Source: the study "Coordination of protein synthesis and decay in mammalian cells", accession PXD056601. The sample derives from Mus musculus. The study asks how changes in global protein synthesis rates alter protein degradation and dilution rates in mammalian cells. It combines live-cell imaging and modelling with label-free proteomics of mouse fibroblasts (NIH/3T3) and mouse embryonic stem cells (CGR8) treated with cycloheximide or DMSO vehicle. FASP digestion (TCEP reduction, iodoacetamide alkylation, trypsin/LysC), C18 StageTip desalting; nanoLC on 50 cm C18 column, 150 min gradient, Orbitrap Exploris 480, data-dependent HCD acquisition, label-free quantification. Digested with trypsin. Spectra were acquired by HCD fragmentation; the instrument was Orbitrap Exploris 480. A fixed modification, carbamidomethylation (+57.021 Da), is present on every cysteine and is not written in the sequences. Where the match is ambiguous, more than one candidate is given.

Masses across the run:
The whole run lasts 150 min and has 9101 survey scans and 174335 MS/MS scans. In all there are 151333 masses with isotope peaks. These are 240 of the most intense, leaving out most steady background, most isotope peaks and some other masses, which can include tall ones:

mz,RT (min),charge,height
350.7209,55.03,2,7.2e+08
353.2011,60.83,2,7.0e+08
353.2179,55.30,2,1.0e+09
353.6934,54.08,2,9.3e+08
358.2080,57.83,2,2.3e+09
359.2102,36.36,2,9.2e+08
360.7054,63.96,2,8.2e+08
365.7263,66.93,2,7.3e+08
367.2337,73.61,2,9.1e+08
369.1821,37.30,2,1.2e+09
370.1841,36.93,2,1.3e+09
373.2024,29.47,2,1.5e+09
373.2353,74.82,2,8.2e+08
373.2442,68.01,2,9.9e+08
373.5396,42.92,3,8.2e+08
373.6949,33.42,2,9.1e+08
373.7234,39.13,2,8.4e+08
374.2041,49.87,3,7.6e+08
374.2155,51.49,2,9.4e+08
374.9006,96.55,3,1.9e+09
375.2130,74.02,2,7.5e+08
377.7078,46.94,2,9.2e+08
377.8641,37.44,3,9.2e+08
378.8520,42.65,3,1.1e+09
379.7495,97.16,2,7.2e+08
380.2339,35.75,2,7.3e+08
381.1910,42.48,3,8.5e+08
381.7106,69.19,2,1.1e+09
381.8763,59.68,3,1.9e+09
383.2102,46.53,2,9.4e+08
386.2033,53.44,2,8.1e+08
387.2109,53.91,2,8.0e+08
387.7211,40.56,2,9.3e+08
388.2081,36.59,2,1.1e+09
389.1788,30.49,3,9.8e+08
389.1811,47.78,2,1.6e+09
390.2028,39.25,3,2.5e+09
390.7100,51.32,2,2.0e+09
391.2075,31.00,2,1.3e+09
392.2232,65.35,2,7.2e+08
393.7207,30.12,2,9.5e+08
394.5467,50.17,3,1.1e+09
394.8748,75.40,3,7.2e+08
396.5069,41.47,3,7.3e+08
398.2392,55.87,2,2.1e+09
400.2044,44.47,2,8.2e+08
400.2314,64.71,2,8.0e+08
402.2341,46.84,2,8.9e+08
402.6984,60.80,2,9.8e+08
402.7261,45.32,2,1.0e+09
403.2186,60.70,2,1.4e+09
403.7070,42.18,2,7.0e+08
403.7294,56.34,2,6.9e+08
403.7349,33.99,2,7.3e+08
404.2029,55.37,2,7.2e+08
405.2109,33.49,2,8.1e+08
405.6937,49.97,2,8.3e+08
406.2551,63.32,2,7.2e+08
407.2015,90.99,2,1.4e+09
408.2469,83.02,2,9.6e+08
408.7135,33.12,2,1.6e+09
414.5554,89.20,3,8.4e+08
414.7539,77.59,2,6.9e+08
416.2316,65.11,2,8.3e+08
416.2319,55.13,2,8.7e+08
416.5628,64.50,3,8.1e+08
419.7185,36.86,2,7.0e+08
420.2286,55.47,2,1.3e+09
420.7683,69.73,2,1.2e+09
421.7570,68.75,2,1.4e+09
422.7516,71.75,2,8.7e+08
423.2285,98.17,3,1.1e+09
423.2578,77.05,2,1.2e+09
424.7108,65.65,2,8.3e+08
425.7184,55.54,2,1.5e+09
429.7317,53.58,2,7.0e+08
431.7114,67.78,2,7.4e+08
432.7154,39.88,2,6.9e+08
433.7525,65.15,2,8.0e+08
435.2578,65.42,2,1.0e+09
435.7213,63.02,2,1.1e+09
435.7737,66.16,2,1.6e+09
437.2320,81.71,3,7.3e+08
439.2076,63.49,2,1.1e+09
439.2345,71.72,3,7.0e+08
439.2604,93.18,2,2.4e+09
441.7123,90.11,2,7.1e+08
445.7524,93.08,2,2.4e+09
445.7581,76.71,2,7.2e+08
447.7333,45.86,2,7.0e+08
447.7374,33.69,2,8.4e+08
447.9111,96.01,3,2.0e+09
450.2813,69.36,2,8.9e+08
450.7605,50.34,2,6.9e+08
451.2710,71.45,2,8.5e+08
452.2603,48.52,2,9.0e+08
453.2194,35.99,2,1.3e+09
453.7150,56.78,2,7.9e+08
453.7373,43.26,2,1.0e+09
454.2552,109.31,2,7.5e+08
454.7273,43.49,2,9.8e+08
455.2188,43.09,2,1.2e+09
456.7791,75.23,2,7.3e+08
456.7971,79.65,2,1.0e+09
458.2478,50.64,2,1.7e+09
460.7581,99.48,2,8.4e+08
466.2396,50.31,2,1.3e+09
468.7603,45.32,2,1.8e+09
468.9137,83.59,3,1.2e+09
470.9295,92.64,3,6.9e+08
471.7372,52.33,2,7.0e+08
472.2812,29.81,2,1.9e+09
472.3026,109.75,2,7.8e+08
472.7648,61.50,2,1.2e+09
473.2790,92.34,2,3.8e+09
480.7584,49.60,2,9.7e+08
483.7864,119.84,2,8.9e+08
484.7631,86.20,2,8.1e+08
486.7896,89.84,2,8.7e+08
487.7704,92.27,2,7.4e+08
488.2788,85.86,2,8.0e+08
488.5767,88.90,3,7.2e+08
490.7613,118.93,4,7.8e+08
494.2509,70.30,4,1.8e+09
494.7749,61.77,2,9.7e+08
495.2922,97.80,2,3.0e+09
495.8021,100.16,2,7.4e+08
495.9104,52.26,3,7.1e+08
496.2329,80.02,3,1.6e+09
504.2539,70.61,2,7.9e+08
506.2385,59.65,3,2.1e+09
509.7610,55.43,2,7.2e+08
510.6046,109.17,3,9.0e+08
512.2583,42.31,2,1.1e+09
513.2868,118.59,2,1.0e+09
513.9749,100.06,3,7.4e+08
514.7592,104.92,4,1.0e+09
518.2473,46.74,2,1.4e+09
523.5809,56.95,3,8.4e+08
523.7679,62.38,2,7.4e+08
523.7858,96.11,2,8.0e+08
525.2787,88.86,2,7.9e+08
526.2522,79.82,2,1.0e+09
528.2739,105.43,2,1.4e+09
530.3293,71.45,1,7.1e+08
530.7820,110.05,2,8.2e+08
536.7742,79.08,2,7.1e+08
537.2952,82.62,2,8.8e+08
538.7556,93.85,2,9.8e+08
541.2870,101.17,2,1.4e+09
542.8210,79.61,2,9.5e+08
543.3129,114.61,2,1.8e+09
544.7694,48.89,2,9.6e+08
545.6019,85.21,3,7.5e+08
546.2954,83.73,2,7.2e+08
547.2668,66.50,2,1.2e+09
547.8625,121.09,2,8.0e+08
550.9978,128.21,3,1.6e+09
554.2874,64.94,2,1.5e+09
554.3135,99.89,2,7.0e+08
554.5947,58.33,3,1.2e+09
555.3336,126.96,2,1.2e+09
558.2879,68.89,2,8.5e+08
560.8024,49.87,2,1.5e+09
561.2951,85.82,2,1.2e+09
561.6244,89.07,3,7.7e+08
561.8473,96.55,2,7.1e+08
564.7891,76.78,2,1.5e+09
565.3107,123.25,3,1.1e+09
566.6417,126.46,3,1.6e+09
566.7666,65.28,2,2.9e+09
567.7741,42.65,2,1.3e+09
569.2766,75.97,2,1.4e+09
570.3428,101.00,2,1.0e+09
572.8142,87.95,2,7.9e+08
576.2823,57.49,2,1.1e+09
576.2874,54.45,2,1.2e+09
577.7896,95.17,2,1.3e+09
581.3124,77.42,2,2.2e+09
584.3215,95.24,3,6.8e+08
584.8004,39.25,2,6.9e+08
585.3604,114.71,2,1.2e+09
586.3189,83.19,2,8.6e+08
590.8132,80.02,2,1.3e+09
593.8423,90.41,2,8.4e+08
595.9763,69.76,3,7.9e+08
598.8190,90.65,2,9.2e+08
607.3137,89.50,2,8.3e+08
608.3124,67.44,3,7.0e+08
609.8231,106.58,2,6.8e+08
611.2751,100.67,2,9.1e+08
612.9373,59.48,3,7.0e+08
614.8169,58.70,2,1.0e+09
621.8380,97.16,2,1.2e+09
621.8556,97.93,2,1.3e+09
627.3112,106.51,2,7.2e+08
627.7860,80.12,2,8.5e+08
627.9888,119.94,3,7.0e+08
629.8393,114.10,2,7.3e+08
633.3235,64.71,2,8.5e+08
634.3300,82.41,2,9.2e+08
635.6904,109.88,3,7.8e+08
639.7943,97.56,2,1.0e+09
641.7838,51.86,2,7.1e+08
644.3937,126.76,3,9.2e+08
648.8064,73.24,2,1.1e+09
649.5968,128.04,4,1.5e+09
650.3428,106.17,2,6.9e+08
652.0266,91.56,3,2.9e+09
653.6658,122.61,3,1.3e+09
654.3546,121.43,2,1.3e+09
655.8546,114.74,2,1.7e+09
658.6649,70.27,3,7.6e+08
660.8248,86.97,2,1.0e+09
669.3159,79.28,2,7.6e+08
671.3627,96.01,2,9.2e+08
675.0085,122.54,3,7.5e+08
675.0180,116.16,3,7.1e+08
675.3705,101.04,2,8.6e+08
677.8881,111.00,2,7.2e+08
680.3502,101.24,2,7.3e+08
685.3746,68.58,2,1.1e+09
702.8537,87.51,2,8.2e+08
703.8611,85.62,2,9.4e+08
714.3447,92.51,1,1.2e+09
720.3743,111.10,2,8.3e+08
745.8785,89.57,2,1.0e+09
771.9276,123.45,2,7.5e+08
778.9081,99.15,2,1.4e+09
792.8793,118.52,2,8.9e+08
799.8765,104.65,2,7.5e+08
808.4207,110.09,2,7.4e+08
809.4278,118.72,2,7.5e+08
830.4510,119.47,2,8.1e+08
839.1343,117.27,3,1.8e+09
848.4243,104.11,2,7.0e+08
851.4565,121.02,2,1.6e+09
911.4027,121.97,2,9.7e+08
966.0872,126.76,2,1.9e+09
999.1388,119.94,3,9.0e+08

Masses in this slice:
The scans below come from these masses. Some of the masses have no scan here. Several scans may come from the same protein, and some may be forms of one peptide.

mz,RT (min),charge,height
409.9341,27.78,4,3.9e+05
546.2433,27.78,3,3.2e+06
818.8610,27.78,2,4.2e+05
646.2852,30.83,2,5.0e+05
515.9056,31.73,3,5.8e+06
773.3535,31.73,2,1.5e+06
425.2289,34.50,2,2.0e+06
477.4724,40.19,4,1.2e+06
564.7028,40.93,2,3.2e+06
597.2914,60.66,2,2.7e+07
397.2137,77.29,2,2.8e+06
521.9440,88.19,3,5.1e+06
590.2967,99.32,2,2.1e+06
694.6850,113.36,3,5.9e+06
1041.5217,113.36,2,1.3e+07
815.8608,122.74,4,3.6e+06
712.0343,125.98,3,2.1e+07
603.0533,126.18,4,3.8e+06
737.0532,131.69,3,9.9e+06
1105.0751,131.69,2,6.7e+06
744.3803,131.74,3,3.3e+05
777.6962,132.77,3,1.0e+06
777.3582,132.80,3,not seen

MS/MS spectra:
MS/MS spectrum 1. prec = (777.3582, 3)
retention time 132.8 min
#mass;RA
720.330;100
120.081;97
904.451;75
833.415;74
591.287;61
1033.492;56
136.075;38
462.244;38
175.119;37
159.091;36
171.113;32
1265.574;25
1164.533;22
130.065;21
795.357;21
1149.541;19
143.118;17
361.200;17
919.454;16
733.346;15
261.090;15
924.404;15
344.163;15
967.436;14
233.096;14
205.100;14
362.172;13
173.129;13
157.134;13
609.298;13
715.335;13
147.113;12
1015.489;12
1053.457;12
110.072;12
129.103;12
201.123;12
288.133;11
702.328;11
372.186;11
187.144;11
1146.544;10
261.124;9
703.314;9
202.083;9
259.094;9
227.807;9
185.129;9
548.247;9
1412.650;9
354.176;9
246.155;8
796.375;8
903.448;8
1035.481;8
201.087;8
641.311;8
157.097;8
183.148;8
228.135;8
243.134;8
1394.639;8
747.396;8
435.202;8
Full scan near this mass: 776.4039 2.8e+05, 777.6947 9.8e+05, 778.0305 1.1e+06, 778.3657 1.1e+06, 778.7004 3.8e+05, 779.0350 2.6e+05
Suggested sequence: unassigned

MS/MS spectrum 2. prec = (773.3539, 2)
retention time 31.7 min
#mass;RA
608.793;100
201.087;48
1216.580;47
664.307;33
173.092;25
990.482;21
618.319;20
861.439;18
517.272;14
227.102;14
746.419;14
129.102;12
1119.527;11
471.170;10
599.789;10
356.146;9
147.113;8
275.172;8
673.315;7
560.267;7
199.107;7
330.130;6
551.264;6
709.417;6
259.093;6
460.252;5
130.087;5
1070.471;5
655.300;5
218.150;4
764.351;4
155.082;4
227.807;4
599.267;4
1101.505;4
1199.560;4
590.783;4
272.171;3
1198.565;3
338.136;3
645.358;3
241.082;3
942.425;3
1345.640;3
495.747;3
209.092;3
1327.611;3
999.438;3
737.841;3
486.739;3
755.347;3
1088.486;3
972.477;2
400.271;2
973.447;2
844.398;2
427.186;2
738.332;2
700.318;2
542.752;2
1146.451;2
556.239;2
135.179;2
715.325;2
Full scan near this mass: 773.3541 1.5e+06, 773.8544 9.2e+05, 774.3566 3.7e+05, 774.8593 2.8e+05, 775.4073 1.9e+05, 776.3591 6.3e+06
Suggested sequence: AEEPEEDKTGGQGAK
Certainty: high, 99%
From: Protein Noxp20 (Fam114a1, Q9D281)
Fragment annotation:
mz,ion
608.793,y12(2+)
201.087,b2
1216.580,y12
664.307,y13-H2O(2+)
173.092,a2
990.482,y10
618.319,y7
861.439,y9
517.272,y6
227.102,internal EP
746.419,y8
129.102,y1-H2O
1119.527,y11
471.170,internal PEED
599.789,y12-H2O(2+)
356.146,internal EEP
147.113,y1
275.172,y3
673.315,y13(2+)
560.267,y11(2+)
199.107,internal EP-CO
330.130,b3
551.264,y11-H2O(2+)
259.093,internal EE
460.252,y5
130.087,y1-NH3
218.150,y2
764.351,parent-H2O(2+)
599.267,internal PEEDK
1101.505,y11-H2O
1199.560,y12-NH3
1198.565,y12-H2O
338.136,internal EEP-H2O
241.082,internal EE-H2O
495.747,y10(2+)
209.092,internal EP-H2O
1327.611,y13-H2O
737.841,y14(2+)
486.739,y10-H2O(2+)
972.477,y10-H2O
427.186,b4
700.318,internal PEEDKT

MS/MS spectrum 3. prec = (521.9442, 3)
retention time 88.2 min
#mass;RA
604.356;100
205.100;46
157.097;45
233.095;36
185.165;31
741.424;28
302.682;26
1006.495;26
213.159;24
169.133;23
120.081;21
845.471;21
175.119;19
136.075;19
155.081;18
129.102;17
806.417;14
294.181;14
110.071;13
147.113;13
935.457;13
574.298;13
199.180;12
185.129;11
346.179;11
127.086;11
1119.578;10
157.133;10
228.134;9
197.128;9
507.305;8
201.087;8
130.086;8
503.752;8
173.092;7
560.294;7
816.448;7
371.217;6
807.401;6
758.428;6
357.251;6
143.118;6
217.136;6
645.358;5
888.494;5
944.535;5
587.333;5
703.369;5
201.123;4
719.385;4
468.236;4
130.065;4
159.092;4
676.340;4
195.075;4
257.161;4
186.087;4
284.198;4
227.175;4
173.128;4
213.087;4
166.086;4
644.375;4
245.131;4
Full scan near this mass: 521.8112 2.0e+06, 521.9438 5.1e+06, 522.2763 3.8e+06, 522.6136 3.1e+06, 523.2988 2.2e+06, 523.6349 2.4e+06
Suggested sequence: TMIVLAESDPGFKR
Certainty: high, 99%
From: Protein Noxp20 (Fam114a1, Q9D281)
Fragment annotation:
mz,ion
604.356,y5
205.100,a2
233.095,b2
185.165,internal IV-CO
302.682,y5(2+)
1006.495,y9
213.159,internal IV
120.081,Imm-F
175.119,y1
155.081,internal PG
806.417,y7
935.457,y8
185.129,internal LA
346.179,b3
127.086,internal PG-CO
1119.578,y10
157.133,internal LA-CO
507.305,y4
201.087,internal AE
503.752,y9(2+)
173.092,internal AE-CO
560.294,y10(2+)
217.136,internal MI-CO
587.333,y5-NH3
719.385,y6
468.236,y8(2+)
284.198,internal VLA
213.087,internal DP
245.131,internal MI

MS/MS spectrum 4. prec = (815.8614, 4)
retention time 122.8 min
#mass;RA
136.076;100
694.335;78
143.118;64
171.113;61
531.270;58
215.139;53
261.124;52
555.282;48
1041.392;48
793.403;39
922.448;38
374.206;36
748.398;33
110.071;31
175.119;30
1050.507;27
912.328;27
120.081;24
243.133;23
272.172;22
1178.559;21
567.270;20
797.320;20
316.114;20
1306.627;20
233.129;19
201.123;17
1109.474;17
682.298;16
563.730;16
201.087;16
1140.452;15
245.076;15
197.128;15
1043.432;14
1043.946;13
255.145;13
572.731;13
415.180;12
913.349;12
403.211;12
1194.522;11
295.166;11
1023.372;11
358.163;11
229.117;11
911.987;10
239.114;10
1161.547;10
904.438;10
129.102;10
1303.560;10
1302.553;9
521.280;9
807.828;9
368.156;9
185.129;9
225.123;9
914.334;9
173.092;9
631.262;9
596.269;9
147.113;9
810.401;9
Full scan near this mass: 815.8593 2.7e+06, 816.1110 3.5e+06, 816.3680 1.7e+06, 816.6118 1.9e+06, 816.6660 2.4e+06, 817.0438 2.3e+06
Suggested sequence: VAEDLESEGLM(ox)AEEVQAVQQQEVYGAMPR plus a calcium ion in place of two protons (+37.947 Da), site not determined
Certainty: fairly high, 90%
From: Spectrin alpha chain, non-erythrocytic 1 (Sptan1, P16546)
Fragment annotation:
mz,ion
136.076,Imm-Y
694.335,y6
143.118,a2
171.113,b2
531.270,y5
215.139,internal LE-CO
793.403,y7
922.448,y8
175.119,y1
1050.507,y9
243.133,internal LE
272.172,y2
1178.559,y10
316.114,internal AED
1306.627,y11
1109.474,y19(2+)
201.087,internal AE
245.076,internal ED
255.145,y2-NH3
415.180,b4
403.211,y3
1194.522,y21(2+)
358.163,internal EDL
229.117,y4-NH3(2+)
1161.547,y10-NH3
904.438,y8-H2O
225.123,internal LE-H2O
173.092,internal AE-CO

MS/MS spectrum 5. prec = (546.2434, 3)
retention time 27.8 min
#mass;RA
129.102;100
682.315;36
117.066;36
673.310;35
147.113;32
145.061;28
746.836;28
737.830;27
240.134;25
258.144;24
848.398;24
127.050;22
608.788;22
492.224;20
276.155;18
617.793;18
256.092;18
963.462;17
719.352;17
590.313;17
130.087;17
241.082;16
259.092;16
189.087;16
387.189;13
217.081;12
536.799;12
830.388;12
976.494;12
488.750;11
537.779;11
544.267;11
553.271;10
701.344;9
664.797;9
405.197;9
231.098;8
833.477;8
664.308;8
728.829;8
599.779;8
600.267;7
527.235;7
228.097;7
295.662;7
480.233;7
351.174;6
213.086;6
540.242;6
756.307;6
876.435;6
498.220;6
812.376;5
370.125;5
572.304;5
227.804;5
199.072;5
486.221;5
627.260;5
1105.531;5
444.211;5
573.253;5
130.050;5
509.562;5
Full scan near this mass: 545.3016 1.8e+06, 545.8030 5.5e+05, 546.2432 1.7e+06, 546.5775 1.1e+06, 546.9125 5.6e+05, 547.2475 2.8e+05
Suggested sequence: GSEEEEKEEGKEEK
Certainty: high, 99%
From: Protein Noxp20 (Fam114a1, Q9D281)
Fragment annotation:
mz,ion
129.102,y1-H2O
682.315,y11(2+)
117.066,a2
673.310,y11-H2O(2+)
147.113,y1
145.061,b2
746.836,y12(2+)
737.830,y12-H2O(2+)
258.144,y2-H2O
848.398,y7
127.050,b2-H2O
608.788,y10-H2O(2+)
276.155,y2
617.793,y10(2+)
256.092,b3-H2O
719.352,y6
590.313,y5
130.087,y1-NH3
241.082,internal EE-H2O
259.092,internal EE
189.087,internal SE-CO
387.189,y3-H2O
217.081,internal SE
830.388,y7-H2O
976.494,y8
488.750,y8(2+)
544.267,y9-H2O(2+)
553.271,y9(2+)
701.344,y6-H2O
405.197,y3
231.098,internal EE-CO
527.235,y13(3+)
295.662,y5(2+)
480.233,y8-NH3(2+)
351.174,y6-H2O(2+)
540.242,parent-H2O(3+)
572.304,y5-H2O
199.072,internal SE-H2O
1105.531,y9
444.211,internal KEEG

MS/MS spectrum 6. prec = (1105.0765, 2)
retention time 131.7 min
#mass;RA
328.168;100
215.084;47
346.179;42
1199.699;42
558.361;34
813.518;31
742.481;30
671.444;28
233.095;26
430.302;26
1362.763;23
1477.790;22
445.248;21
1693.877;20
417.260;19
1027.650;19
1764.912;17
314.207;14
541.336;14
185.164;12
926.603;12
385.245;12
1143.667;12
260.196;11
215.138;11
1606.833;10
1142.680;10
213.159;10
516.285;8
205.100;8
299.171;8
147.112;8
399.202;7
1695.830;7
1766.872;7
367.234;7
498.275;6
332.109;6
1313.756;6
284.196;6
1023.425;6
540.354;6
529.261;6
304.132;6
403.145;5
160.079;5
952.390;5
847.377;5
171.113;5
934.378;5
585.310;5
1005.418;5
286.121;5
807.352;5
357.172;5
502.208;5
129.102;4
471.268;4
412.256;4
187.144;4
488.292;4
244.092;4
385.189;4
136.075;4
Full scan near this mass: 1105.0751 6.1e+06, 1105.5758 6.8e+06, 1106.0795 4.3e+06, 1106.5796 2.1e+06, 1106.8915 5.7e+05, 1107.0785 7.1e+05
Suggested sequence: MTLVASEDYGDTLAAIQGLLK
Certainty: high, 99%
From: Spectrin alpha chain, non-erythrocytic 1 (Sptan1, P16546)
Fragment annotation:
mz,ion
328.168,b3-H2O
215.084,b2-H2O
346.179,b3
1199.699,y12
558.361,y5
813.518,y8
742.481,y7
671.444,y6
233.095,b2
430.302,y4
1362.763,y13
1477.790,y14
445.248,b4
1693.877,y16
1027.650,y10
1764.912,y17
314.207,internal TLV
541.336,y5-NH3
185.164,internal LV-CO
926.603,y9
385.245,internal TLVA
260.196,y2
215.138,internal TL
1606.833,y15
1142.680,y11
213.159,internal LV
516.285,b5
205.100,a2
299.171,internal IQG
147.112,y1
498.275,b5-H2O
332.109,internal SED
284.196,internal LVA
403.145,internal ASED
171.113,internal VA
585.310,b6-H2O
129.102,y1-H2O
412.256,internal IQGL
187.144,internal TL-CO
488.292,a5
136.075,Imm-Y

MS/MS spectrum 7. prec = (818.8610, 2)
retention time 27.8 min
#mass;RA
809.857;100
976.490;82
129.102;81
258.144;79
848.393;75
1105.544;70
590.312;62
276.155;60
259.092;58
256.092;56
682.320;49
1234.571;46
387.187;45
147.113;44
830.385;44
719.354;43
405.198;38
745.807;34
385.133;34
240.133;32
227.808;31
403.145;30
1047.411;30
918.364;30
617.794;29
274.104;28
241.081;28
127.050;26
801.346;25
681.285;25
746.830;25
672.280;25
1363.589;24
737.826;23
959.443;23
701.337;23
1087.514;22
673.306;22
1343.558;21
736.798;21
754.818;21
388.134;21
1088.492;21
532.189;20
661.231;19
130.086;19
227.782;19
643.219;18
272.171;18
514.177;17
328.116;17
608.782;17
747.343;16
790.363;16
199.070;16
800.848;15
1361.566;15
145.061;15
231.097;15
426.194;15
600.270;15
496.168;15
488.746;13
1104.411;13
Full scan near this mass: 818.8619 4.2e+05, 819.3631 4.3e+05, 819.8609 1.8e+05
Same neutral mass as scan 5, at another charge and at about the same time. Recurring here: that scan's y6, y7, y8, y8(2+), y9, y10(2+), y11(2+) and y12(2+).
Suggested sequence: GSEEEEKEEGKEEK
Certainty: high, 99%
From: Protein Noxp20 (Fam114a1, Q9D281)
Fragment annotation:
mz,ion
809.857,parent-H2O(2+)
976.490,y8
129.102,y1-H2O
258.144,y2-H2O
848.393,y7
1105.544,y9
590.312,y5
276.155,y2
259.092,internal EE
256.092,b3-H2O
682.320,y11(2+)
1234.571,y10
387.187,y3-H2O
147.113,y1
830.385,y7-H2O
719.354,y6
405.198,y3
745.807,b13(2+)
385.133,b4-H2O
403.145,b4
1047.411,b9
918.364,b8
617.794,y10(2+)
274.104,b3
241.081,internal EE-H2O
127.050,b2-H2O
681.285,b12(2+)
746.830,y12(2+)
672.280,b12-H2O(2+)
737.826,y12-H2O(2+)
701.337,y6-H2O
1087.514,y9-H2O
673.306,y11-H2O(2+)
1343.558,b12-H2O
736.798,b13-H2O(2+)
388.134,internal EEE
1088.492,y9-NH3
532.189,b5
661.231,b6
130.086,y1-NH3
643.219,b6-H2O
514.177,b5-H2O
608.782,y10-H2O(2+)
790.363,y13(2+)
1361.566,b12
145.061,b2
231.097,internal EE-CO
488.746,y8(2+)
1104.411,b10

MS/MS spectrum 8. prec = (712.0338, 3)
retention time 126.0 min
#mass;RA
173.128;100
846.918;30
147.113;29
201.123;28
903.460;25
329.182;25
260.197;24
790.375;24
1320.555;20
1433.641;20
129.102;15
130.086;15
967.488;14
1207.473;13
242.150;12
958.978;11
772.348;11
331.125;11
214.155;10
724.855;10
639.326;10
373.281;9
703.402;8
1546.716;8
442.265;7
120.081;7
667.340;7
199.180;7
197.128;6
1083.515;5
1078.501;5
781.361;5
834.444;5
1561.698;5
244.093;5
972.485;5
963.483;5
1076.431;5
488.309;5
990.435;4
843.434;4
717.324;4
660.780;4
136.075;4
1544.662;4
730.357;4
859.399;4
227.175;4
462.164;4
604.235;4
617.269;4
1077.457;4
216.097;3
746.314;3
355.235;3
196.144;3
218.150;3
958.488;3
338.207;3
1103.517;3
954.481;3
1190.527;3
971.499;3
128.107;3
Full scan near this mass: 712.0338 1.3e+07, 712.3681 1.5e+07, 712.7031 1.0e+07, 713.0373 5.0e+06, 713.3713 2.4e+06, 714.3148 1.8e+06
Suggested sequence: SLQLLMDRVDEMSQDIIK
Certainty: high, 99%
From: Eukaryotic translation initiation factor 3 subunit H (Eif3h, Q91WK2)
Fragment annotation:
mz,ion
173.128,a2
846.918,y14(2+)
147.113,y1
201.123,b2
903.460,y15(2+)
329.182,b3
260.197,y2
790.375,y13(2+)
129.102,y1-H2O
130.086,y1-NH3
967.488,y16(2+)
242.150,internal LQ
958.978,y16-NH3(2+)
331.125,internal SQD
214.155,internal LQ-CO
724.855,y12(2+)
373.281,y3
703.402,y6
442.265,b4
667.340,y11(2+)
199.180,internal LL-CO
1078.501,y9
834.444,y7
244.093,internal QD
963.483,y8
488.309,y4
227.175,internal LL
462.164,internal MSQD
216.097,internal SQ
355.235,internal LQL
958.488,y16-H2O(2+)

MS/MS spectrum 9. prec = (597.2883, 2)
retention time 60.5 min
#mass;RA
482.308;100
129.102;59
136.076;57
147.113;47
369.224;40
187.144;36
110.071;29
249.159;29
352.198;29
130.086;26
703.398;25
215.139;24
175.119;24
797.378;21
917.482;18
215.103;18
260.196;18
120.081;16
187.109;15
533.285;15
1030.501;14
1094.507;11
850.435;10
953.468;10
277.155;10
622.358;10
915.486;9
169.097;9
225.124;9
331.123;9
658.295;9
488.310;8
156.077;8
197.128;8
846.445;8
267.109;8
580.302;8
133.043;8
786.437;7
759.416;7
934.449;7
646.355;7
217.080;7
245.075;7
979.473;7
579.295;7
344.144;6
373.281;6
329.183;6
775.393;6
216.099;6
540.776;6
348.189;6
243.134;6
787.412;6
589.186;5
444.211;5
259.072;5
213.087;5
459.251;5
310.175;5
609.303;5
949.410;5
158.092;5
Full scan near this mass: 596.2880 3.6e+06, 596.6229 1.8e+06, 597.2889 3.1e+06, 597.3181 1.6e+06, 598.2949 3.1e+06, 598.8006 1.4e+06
Against scan 8, this peptide measures about 940.52 Da lighter. The peaks in common include scan 8's y1, y2, y3, y4 and y6.
Suggested sequence: VDEM(ox)SQDIIK
Certainty: high, 99%
From: Eukaryotic translation initiation factor 3 subunit H (Eif3h, Q91WK2)
Fragment annotation:
mz,ion
129.102,y1-H2O
147.113,y1
352.198,y6(2+)
130.086,y1-NH3
703.398,y6
215.103,b2
260.196,y2
187.109,a2
1030.501,y9-CH4SO
1094.507,y9
850.435,y7
331.123,internal SQD
488.310,y4
786.437,y7-CH4SO
979.473,y8
344.144,b3
373.281,y3
444.211,internal SQDI
Probably mixed in: LYASHSQFIK [z=2] - b2 277.155, b3 348.189, y5 622.358, y6 759.416, y7 846.445, y8 917.482

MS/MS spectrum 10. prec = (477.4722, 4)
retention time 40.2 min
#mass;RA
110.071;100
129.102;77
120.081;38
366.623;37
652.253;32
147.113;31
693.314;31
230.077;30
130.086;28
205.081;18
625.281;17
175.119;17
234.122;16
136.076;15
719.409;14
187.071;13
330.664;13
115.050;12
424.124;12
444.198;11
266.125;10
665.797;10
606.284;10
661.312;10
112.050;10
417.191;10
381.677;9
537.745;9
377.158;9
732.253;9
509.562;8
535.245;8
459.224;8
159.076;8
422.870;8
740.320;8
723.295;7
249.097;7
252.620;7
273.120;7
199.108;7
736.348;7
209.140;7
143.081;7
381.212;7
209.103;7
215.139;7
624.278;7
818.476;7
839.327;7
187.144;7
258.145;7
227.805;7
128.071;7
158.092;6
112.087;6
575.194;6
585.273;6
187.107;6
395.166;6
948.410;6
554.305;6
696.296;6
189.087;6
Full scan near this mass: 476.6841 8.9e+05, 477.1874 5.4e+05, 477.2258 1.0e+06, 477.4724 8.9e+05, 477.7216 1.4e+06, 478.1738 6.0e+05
Suggested sequence: HQEHKGEIDAHEDSFK
Certainty: high, 99%
From: Spectrin alpha chain, non-erythrocytic 1 (Sptan1, P16546)
Fragment annotation:
mz,ion
110.071,Imm-H
129.102,y1-H2O
120.081,Imm-F
147.113,y1
130.086,y1-NH3
625.281,y5
330.664,b5(2+)
266.125,b2
417.191,y7(2+)
381.677,y6(2+)
537.745,b9(2+)
377.158,b3-H2O
509.562,b13(3+)
459.224,y12(3+)
249.097,b2-NH3
381.212,y3
624.278,y11(2+)
395.166,b3
948.410,y8

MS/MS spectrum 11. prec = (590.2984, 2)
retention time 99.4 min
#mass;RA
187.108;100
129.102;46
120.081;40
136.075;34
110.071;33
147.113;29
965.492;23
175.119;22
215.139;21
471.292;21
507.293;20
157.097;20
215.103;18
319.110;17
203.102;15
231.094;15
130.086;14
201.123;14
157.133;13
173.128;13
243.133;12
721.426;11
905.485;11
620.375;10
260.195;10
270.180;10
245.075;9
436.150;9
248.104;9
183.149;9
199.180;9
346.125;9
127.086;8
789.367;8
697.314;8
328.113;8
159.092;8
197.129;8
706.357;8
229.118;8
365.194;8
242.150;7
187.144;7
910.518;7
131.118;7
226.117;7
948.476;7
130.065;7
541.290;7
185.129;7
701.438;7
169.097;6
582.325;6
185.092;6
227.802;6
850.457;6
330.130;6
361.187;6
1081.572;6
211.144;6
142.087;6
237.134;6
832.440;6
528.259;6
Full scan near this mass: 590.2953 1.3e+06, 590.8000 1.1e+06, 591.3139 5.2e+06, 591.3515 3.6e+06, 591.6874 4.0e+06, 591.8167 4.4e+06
Suggested sequence: DVDETIGW(kyn)IK
Certainty: fairly high, 90%
From: Spectrin alpha chain, non-erythrocytic 1 (Sptan1, P16546)
Fragment annotation:
mz,ion
187.108,a2
129.102,y1-H2O
147.113,y1
965.492,y8
507.293,y4
215.103,b2
130.086,y1-NH3
721.426,y6
620.375,y5
260.195,y2
346.125,internal DET
328.113,internal DET-H2O
159.092,Imm-W
948.476,y8-NH3
850.457,y7
330.130,b3
361.187,internal IGW(kyn)

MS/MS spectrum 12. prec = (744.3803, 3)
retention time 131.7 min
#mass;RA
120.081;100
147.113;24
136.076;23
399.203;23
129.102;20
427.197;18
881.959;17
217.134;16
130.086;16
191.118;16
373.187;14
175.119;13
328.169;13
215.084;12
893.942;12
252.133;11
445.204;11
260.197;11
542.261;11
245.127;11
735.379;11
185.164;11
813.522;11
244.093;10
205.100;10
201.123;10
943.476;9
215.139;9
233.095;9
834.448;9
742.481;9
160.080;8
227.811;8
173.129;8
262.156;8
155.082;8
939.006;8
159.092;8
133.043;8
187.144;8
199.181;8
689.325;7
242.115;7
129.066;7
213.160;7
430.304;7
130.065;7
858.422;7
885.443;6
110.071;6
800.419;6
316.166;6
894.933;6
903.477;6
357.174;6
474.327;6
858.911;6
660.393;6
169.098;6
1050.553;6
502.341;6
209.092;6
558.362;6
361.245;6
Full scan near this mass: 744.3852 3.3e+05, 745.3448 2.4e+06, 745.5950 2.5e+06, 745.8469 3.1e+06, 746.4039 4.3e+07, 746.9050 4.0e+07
Against scan 6, the neutral mass is about 21.98 Da heavier. Shared peaks include that scan's b2, y1, y2, y4, y5, y7 and y8.
Suggested sequence: MTLVASEDYGDTLAAIQGLLK + a sodium ion in place of a proton (+21.982 Da) (site open)
Certainty: fairly high, 90%
From: Spectrin alpha chain, non-erythrocytic 1 (Sptan1, P16546)
Fragment annotation:
mz,ion
147.113,y1
136.076,Imm-Y
129.102,y1-H2O
130.086,y1-NH3
328.169,b3-H2O
215.084,b2-H2O
893.942,y17(2+)
260.197,y2
813.522,y8
205.100,a2
943.476,y18(2+)
233.095,b2
742.481,y7
187.144,y3(2+)
430.304,y4
858.422,y16(2+)
885.443,y17-NH3(2+)
1050.553,y20(2+)
558.362,y5

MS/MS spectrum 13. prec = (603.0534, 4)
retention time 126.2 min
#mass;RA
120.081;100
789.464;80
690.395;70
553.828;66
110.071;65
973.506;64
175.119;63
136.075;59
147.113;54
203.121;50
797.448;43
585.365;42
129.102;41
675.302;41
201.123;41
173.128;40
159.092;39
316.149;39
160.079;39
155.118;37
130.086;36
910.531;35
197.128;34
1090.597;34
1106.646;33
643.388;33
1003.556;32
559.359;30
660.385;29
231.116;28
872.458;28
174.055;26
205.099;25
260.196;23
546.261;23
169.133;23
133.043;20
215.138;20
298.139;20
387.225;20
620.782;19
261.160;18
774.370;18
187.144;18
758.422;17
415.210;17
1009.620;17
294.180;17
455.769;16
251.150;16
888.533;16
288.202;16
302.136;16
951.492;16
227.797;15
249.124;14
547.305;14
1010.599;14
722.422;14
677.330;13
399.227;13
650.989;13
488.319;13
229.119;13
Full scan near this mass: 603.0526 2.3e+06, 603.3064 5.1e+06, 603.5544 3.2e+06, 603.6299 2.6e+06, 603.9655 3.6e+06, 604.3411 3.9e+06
Suggested sequence: MTLLHFLAELCENDHPEVLK
Certainty: fairly high, 90%
From: Protein diaphanous homolog 1 (Diaph1, O08808)
Fragment annotation:
mz,ion
120.081,Imm-F
110.071,Imm-H
147.113,y1
585.365,y5
129.102,y1-H2O
130.086,y1-NH3
205.099,a2
260.196,y2
133.043,Imm-C(cam)
620.782,y10(2+)
951.492,y8
722.422,y6
677.330,y11(2+)
650.989,y16(3+)

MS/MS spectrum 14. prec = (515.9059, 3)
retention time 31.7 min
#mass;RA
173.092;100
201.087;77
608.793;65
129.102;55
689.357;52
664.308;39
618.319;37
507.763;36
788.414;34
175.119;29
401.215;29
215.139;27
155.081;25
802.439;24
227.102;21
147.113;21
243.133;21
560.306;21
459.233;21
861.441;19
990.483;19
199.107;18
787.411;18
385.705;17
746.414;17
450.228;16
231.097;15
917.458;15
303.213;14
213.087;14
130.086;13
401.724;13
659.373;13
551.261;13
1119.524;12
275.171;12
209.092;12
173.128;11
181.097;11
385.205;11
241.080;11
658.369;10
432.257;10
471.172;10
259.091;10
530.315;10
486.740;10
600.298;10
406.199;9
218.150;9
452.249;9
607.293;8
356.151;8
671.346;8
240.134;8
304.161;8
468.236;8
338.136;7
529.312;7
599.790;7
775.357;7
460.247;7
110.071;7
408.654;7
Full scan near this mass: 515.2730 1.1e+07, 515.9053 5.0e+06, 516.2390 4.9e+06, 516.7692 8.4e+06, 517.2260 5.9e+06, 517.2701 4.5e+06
The same neutral mass as scan 2, at another charge and at about the same time. Recurring here: that scan's y3, y5, y7, y8, y9, y10, y11 and y12(2+).
Suggested sequence: AEEPEEDKTGGQGAK
Certainty: high, 99%
From: Protein Noxp20 (Fam114a1, Q9D281)
Fragment annotation:
mz,ion
173.092,a2
201.087,b2
608.793,y12(2+)
129.102,y1-H2O
664.308,y13-H2O(2+)
618.319,y7
147.113,y1
861.441,y9
990.483,y10
746.414,y8
130.086,y1-NH3
551.261,y11-H2O(2+)
1119.524,y11
275.171,y3
471.172,internal PEED
486.740,y10-H2O(2+)
406.199,y12(3+)
218.150,y2
599.790,y12-H2O(2+)
460.247,y5

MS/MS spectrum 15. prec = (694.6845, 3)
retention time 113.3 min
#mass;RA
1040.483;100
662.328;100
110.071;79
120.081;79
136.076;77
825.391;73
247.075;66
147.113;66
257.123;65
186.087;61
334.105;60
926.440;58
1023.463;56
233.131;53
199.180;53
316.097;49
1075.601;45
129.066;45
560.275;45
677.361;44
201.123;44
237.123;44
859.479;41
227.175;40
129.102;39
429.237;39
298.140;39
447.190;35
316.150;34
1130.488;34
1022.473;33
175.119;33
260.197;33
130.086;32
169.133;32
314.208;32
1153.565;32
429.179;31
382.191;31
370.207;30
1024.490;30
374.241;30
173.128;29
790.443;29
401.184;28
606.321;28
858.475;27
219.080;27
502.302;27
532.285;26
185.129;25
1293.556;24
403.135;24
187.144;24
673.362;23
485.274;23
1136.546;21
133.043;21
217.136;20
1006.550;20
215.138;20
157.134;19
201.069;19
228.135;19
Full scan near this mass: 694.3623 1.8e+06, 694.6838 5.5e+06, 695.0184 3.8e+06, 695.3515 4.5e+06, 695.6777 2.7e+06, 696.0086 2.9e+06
Suggested sequence: MDSLLIAGQINTYCQNIK
Certainty: high, 99%
From: Eukaryotic translation initiation factor 3 subunit H (Eif3h, Q91WK2)
Fragment annotation:
mz,ion
1040.483,y8
662.328,y5
136.076,Imm-Y
825.391,y6
247.075,b2
147.113,y1
257.123,internal AGQ
186.087,internal GQ
334.105,b3
926.440,y7
1023.463,y8-NH3
199.180,internal LL-CO
316.097,b3-H2O
129.066,internal AG
560.275,b5
201.123,internal SL
227.175,internal LL
129.102,y1-H2O
429.237,internal DSLL
298.140,internal DSL-H2O
447.190,b4
316.150,internal DSL
1022.473,y8-H2O
260.197,y2
130.086,y1-NH3
314.208,internal SLL
1153.565,y9
429.179,b4-H2O
370.207,internal IAGQ
374.241,y3
173.128,internal SL-CO
219.080,a2
502.302,y4
185.129,internal IA
673.362,b6
485.274,y4-NH3
1136.546,y9-NH3
133.043,Imm-C(cam)
157.134,internal IA-CO
228.135,internal IN

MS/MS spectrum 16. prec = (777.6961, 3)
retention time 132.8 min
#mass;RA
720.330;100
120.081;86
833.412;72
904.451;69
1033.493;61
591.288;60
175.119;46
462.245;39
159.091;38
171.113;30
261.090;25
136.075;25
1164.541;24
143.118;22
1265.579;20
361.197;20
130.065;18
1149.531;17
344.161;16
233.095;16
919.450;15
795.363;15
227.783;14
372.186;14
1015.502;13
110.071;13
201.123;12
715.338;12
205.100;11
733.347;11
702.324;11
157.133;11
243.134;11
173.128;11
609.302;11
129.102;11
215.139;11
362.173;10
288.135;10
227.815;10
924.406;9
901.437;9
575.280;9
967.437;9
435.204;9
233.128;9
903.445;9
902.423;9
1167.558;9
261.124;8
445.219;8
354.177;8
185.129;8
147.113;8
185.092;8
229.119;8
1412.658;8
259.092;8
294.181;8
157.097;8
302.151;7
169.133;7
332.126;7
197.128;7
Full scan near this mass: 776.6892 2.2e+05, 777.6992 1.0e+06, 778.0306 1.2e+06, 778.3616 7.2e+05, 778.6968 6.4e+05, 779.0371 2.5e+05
Suggested sequence: VASNPYTWFTMEALEETWR
Certainty: high, 99%
From: Spectrin alpha chain, non-erythrocytic 1 (Sptan1, P16546)
Fragment annotation:
mz,ion
720.330,y5
120.081,Imm-F
833.412,y6
904.451,y7
1033.493,y8
591.288,y4
175.119,y1
462.245,y3
159.091,Imm-W
171.113,b2
261.090,internal ME
136.075,Imm-Y
1164.541,y9
143.118,a2
1265.579,y10
361.197,y2
1149.531,b10-H2O
344.161,internal PYT-H2O
233.095,internal TM
372.186,b4
715.338,b7-H2O
205.100,internal TM-CO
733.347,b7
702.324,y5-H2O
157.133,internal AL-CO
243.134,internal LE
215.139,internal LE-CO
362.173,internal PYT
288.135,internal TW
435.204,internal TWF
233.128,internal PY-CO
261.124,internal PY
445.219,y3-NH3
354.177,b4-H2O
185.129,internal AL
1412.658,y11
259.092,internal EE
332.126,internal MEA
Probably mixed in: AFVHWYVGEGMEEGEFSEAR [z=3] - y5 609.302, y7 795.363, b7 903.445, y8 924.406

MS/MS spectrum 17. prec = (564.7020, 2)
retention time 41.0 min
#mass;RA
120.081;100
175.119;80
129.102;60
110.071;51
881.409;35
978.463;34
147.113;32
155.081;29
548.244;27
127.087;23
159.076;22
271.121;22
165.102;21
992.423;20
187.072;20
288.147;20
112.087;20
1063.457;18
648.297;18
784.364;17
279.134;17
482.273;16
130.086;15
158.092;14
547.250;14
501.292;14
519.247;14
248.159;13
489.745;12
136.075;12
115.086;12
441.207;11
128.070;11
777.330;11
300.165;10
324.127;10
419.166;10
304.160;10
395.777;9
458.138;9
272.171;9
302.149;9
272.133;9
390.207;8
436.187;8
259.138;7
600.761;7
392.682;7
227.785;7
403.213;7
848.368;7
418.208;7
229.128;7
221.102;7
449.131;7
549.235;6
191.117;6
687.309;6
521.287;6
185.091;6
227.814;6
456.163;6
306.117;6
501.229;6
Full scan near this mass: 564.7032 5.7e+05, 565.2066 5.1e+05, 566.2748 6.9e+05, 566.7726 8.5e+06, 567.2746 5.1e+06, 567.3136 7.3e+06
Suggested sequence: no peptide assigned

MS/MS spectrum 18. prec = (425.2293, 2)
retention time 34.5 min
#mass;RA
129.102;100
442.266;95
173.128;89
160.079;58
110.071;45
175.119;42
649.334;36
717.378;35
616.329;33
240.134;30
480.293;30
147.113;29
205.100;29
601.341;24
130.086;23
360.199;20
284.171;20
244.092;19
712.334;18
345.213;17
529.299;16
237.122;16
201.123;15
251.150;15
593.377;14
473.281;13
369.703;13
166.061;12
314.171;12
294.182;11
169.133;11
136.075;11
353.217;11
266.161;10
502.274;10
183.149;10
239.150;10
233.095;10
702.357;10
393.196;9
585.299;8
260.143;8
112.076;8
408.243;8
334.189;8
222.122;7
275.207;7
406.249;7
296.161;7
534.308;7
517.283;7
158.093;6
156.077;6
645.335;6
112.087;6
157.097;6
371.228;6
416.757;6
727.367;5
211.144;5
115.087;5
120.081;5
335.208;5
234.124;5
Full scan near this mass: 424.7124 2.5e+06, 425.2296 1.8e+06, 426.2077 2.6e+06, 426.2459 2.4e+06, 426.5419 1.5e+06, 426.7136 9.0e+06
Suggested sequence: SLDQMKK
Certainty: high, 99%
From: Protein diaphanous homolog 1 (Diaph1, O08808)
Fragment annotation:
mz,ion
129.102,y1-H2O
173.128,a2
649.334,y5
147.113,y1
130.086,y1-NH3
201.123,b2
275.207,y2
406.249,y3
534.308,y4
517.283,y4-NH3
Probably mixed in: MTSSPPTK [z=2] - b2 233.095, y3 345.213, y4 442.266, y5 529.299, y6 616.329, y7 717.378

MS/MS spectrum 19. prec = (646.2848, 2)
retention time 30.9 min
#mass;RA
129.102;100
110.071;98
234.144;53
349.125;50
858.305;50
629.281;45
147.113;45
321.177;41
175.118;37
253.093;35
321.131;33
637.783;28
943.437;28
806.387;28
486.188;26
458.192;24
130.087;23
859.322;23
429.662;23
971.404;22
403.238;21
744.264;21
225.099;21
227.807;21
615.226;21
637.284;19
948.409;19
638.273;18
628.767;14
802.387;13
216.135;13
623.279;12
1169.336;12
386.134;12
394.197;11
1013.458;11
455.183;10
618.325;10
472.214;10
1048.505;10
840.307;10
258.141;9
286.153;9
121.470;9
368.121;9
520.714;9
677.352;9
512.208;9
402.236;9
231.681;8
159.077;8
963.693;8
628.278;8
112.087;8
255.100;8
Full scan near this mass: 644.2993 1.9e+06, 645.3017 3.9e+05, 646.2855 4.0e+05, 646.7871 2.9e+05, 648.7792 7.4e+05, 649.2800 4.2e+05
Suggested sequence: N(-nh3)NHHEENISSK
Certainty: very low, 35%
Close rivals: NN(-nh3)HHEENISSK (very low, 35%)
From: Spectrin alpha chain, non-erythrocytic 1 (Sptan1, P16546), if the peptide is right
Fragment annotation (first sequence):
mz,ion
129.102,y1-H2O
110.071,Imm-H
234.144,y2
349.125,b3
858.305,b7
147.113,y1
321.177,y3
321.131,a3
637.783,parent-NH3(2+)
943.437,y8
806.387,y7
486.188,b4
458.192,a4
130.087,y1-NH3
429.662,b7(2+)
971.404,b8
744.264,b6
615.226,b5
637.284,parent-H2O(2+)
216.135,y2-H2O
840.307,b7-H2O
520.714,b9-H2O(2+)
677.352,y6

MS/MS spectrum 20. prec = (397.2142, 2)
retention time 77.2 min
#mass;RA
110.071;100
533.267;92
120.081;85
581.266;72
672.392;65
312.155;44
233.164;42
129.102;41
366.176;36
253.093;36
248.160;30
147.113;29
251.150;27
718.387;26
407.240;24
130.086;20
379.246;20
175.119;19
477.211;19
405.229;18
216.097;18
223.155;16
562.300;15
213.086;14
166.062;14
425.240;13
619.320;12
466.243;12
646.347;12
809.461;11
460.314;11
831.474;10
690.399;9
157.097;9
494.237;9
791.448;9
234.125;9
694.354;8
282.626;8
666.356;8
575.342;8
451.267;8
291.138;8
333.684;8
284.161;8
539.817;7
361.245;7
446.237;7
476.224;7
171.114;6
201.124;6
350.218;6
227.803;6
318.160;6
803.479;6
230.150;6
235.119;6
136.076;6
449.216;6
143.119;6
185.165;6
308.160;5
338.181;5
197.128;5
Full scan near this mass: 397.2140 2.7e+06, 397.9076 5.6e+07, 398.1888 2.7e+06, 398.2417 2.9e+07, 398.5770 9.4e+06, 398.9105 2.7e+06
Suggested sequence: VGVYNNK
Certainty: medium, 70%
From: Contactin-3 (Cntn3, Q07409) (or a close relative), if the peptide is right
Fragment annotation:
mz,ion
533.267,b5
129.102,a2
147.113,y1
130.086,y1-NH3
157.097,b2
694.354,y6
136.076,Imm-Y
Probably mixed in: LGVLHPDVITK [z=3] - b2 171.114, y2 248.160, y3 361.245, y4 460.314, y5 575.342, y6 672.392, b8 831.474

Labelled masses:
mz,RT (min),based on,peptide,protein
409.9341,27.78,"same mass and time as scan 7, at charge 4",GSEEEEKEEGKEEK,Fam114a1
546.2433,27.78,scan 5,GSEEEEKEEGKEEK,Fam114a1
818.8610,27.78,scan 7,GSEEEEKEEGKEEK,Fam114a1
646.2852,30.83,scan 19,N(-nh3)NHHEENISSK (only a guess),"Sptan1, if the peptide is right"
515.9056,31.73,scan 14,AEEPEEDKTGGQGAK,Fam114a1
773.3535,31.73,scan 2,AEEPEEDKTGGQGAK,Fam114a1
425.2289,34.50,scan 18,SLDQMKK,Diaph1
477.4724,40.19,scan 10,HQEHKGEIDAHEDSFK,Sptan1
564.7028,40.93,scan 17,no label,-
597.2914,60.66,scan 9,VDEM(ox)SQDIIK,Eif3h
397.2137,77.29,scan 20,VGVYNNK (uncertain),"Cntn3 (or a close relative), if the peptide is right"
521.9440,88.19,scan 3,TMIVLAESDPGFKR,Fam114a1
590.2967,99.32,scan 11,DVDETIGW(kyn)IK,Sptan1
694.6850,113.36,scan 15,MDSLLIAGQINTYCQNIK,Eif3h
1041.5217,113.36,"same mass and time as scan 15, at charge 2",MDSLLIAGQINTYCQNIK,Eif3h
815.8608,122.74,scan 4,"VAEDLESEGLM(ox)AEEVQAVQQQEVYGAMPR, carrying a calcium ion in place of two protons (+37.947 Da) at an undetermined site",Sptan1
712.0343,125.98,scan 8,SLQLLMDRVDEMSQDIIK,Eif3h
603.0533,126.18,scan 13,MTLLHFLAELCENDHPEVLK,Diaph1
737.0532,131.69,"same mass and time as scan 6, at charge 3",MTLVASEDYGDTLAAIQGLLK,Sptan1
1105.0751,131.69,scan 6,MTLVASEDYGDTLAAIQGLLK,Sptan1
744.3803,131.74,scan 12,"MTLVASEDYGDTLAAIQGLLK plus a sodium ion in place of a proton (+21.982 Da), site not determined",Sptan1
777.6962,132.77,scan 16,VASNPYTWFTMEALEETWR,Sptan1
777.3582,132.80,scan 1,no label,-

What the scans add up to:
- Scans 2, 3, 5, 7 and 14: 3 peptides of Protein Noxp20 (Fam114a1, Q9D281). These scans cover residues 239-252 and 411-439 of its 569 residues.
- Scans 4, 6, 10, 11, 12 and 16: 5 peptides of Spectrin alpha chain, non-erythrocytic 1 (Sptan1, P16546). These scans cover residues 263-272, 403-418, 1153-1181, 1890-1910 and 2162-2180 of its 2472 residues. Scan 19 may belong here too.
- Scans 8, 9 and 15: 3 peptides of Eukaryotic translation initiation factor 3 subunit H (Eif3h, Q91WK2). These scans cover residues 242-259 and 314-331 of its 352 residues.
- Scans 13 and 18: 2 peptides of Protein diaphanous homolog 1 (Diaph1, O08808). These scans cover residues 1000-1019 and 1041-1047 of its 1255 residues.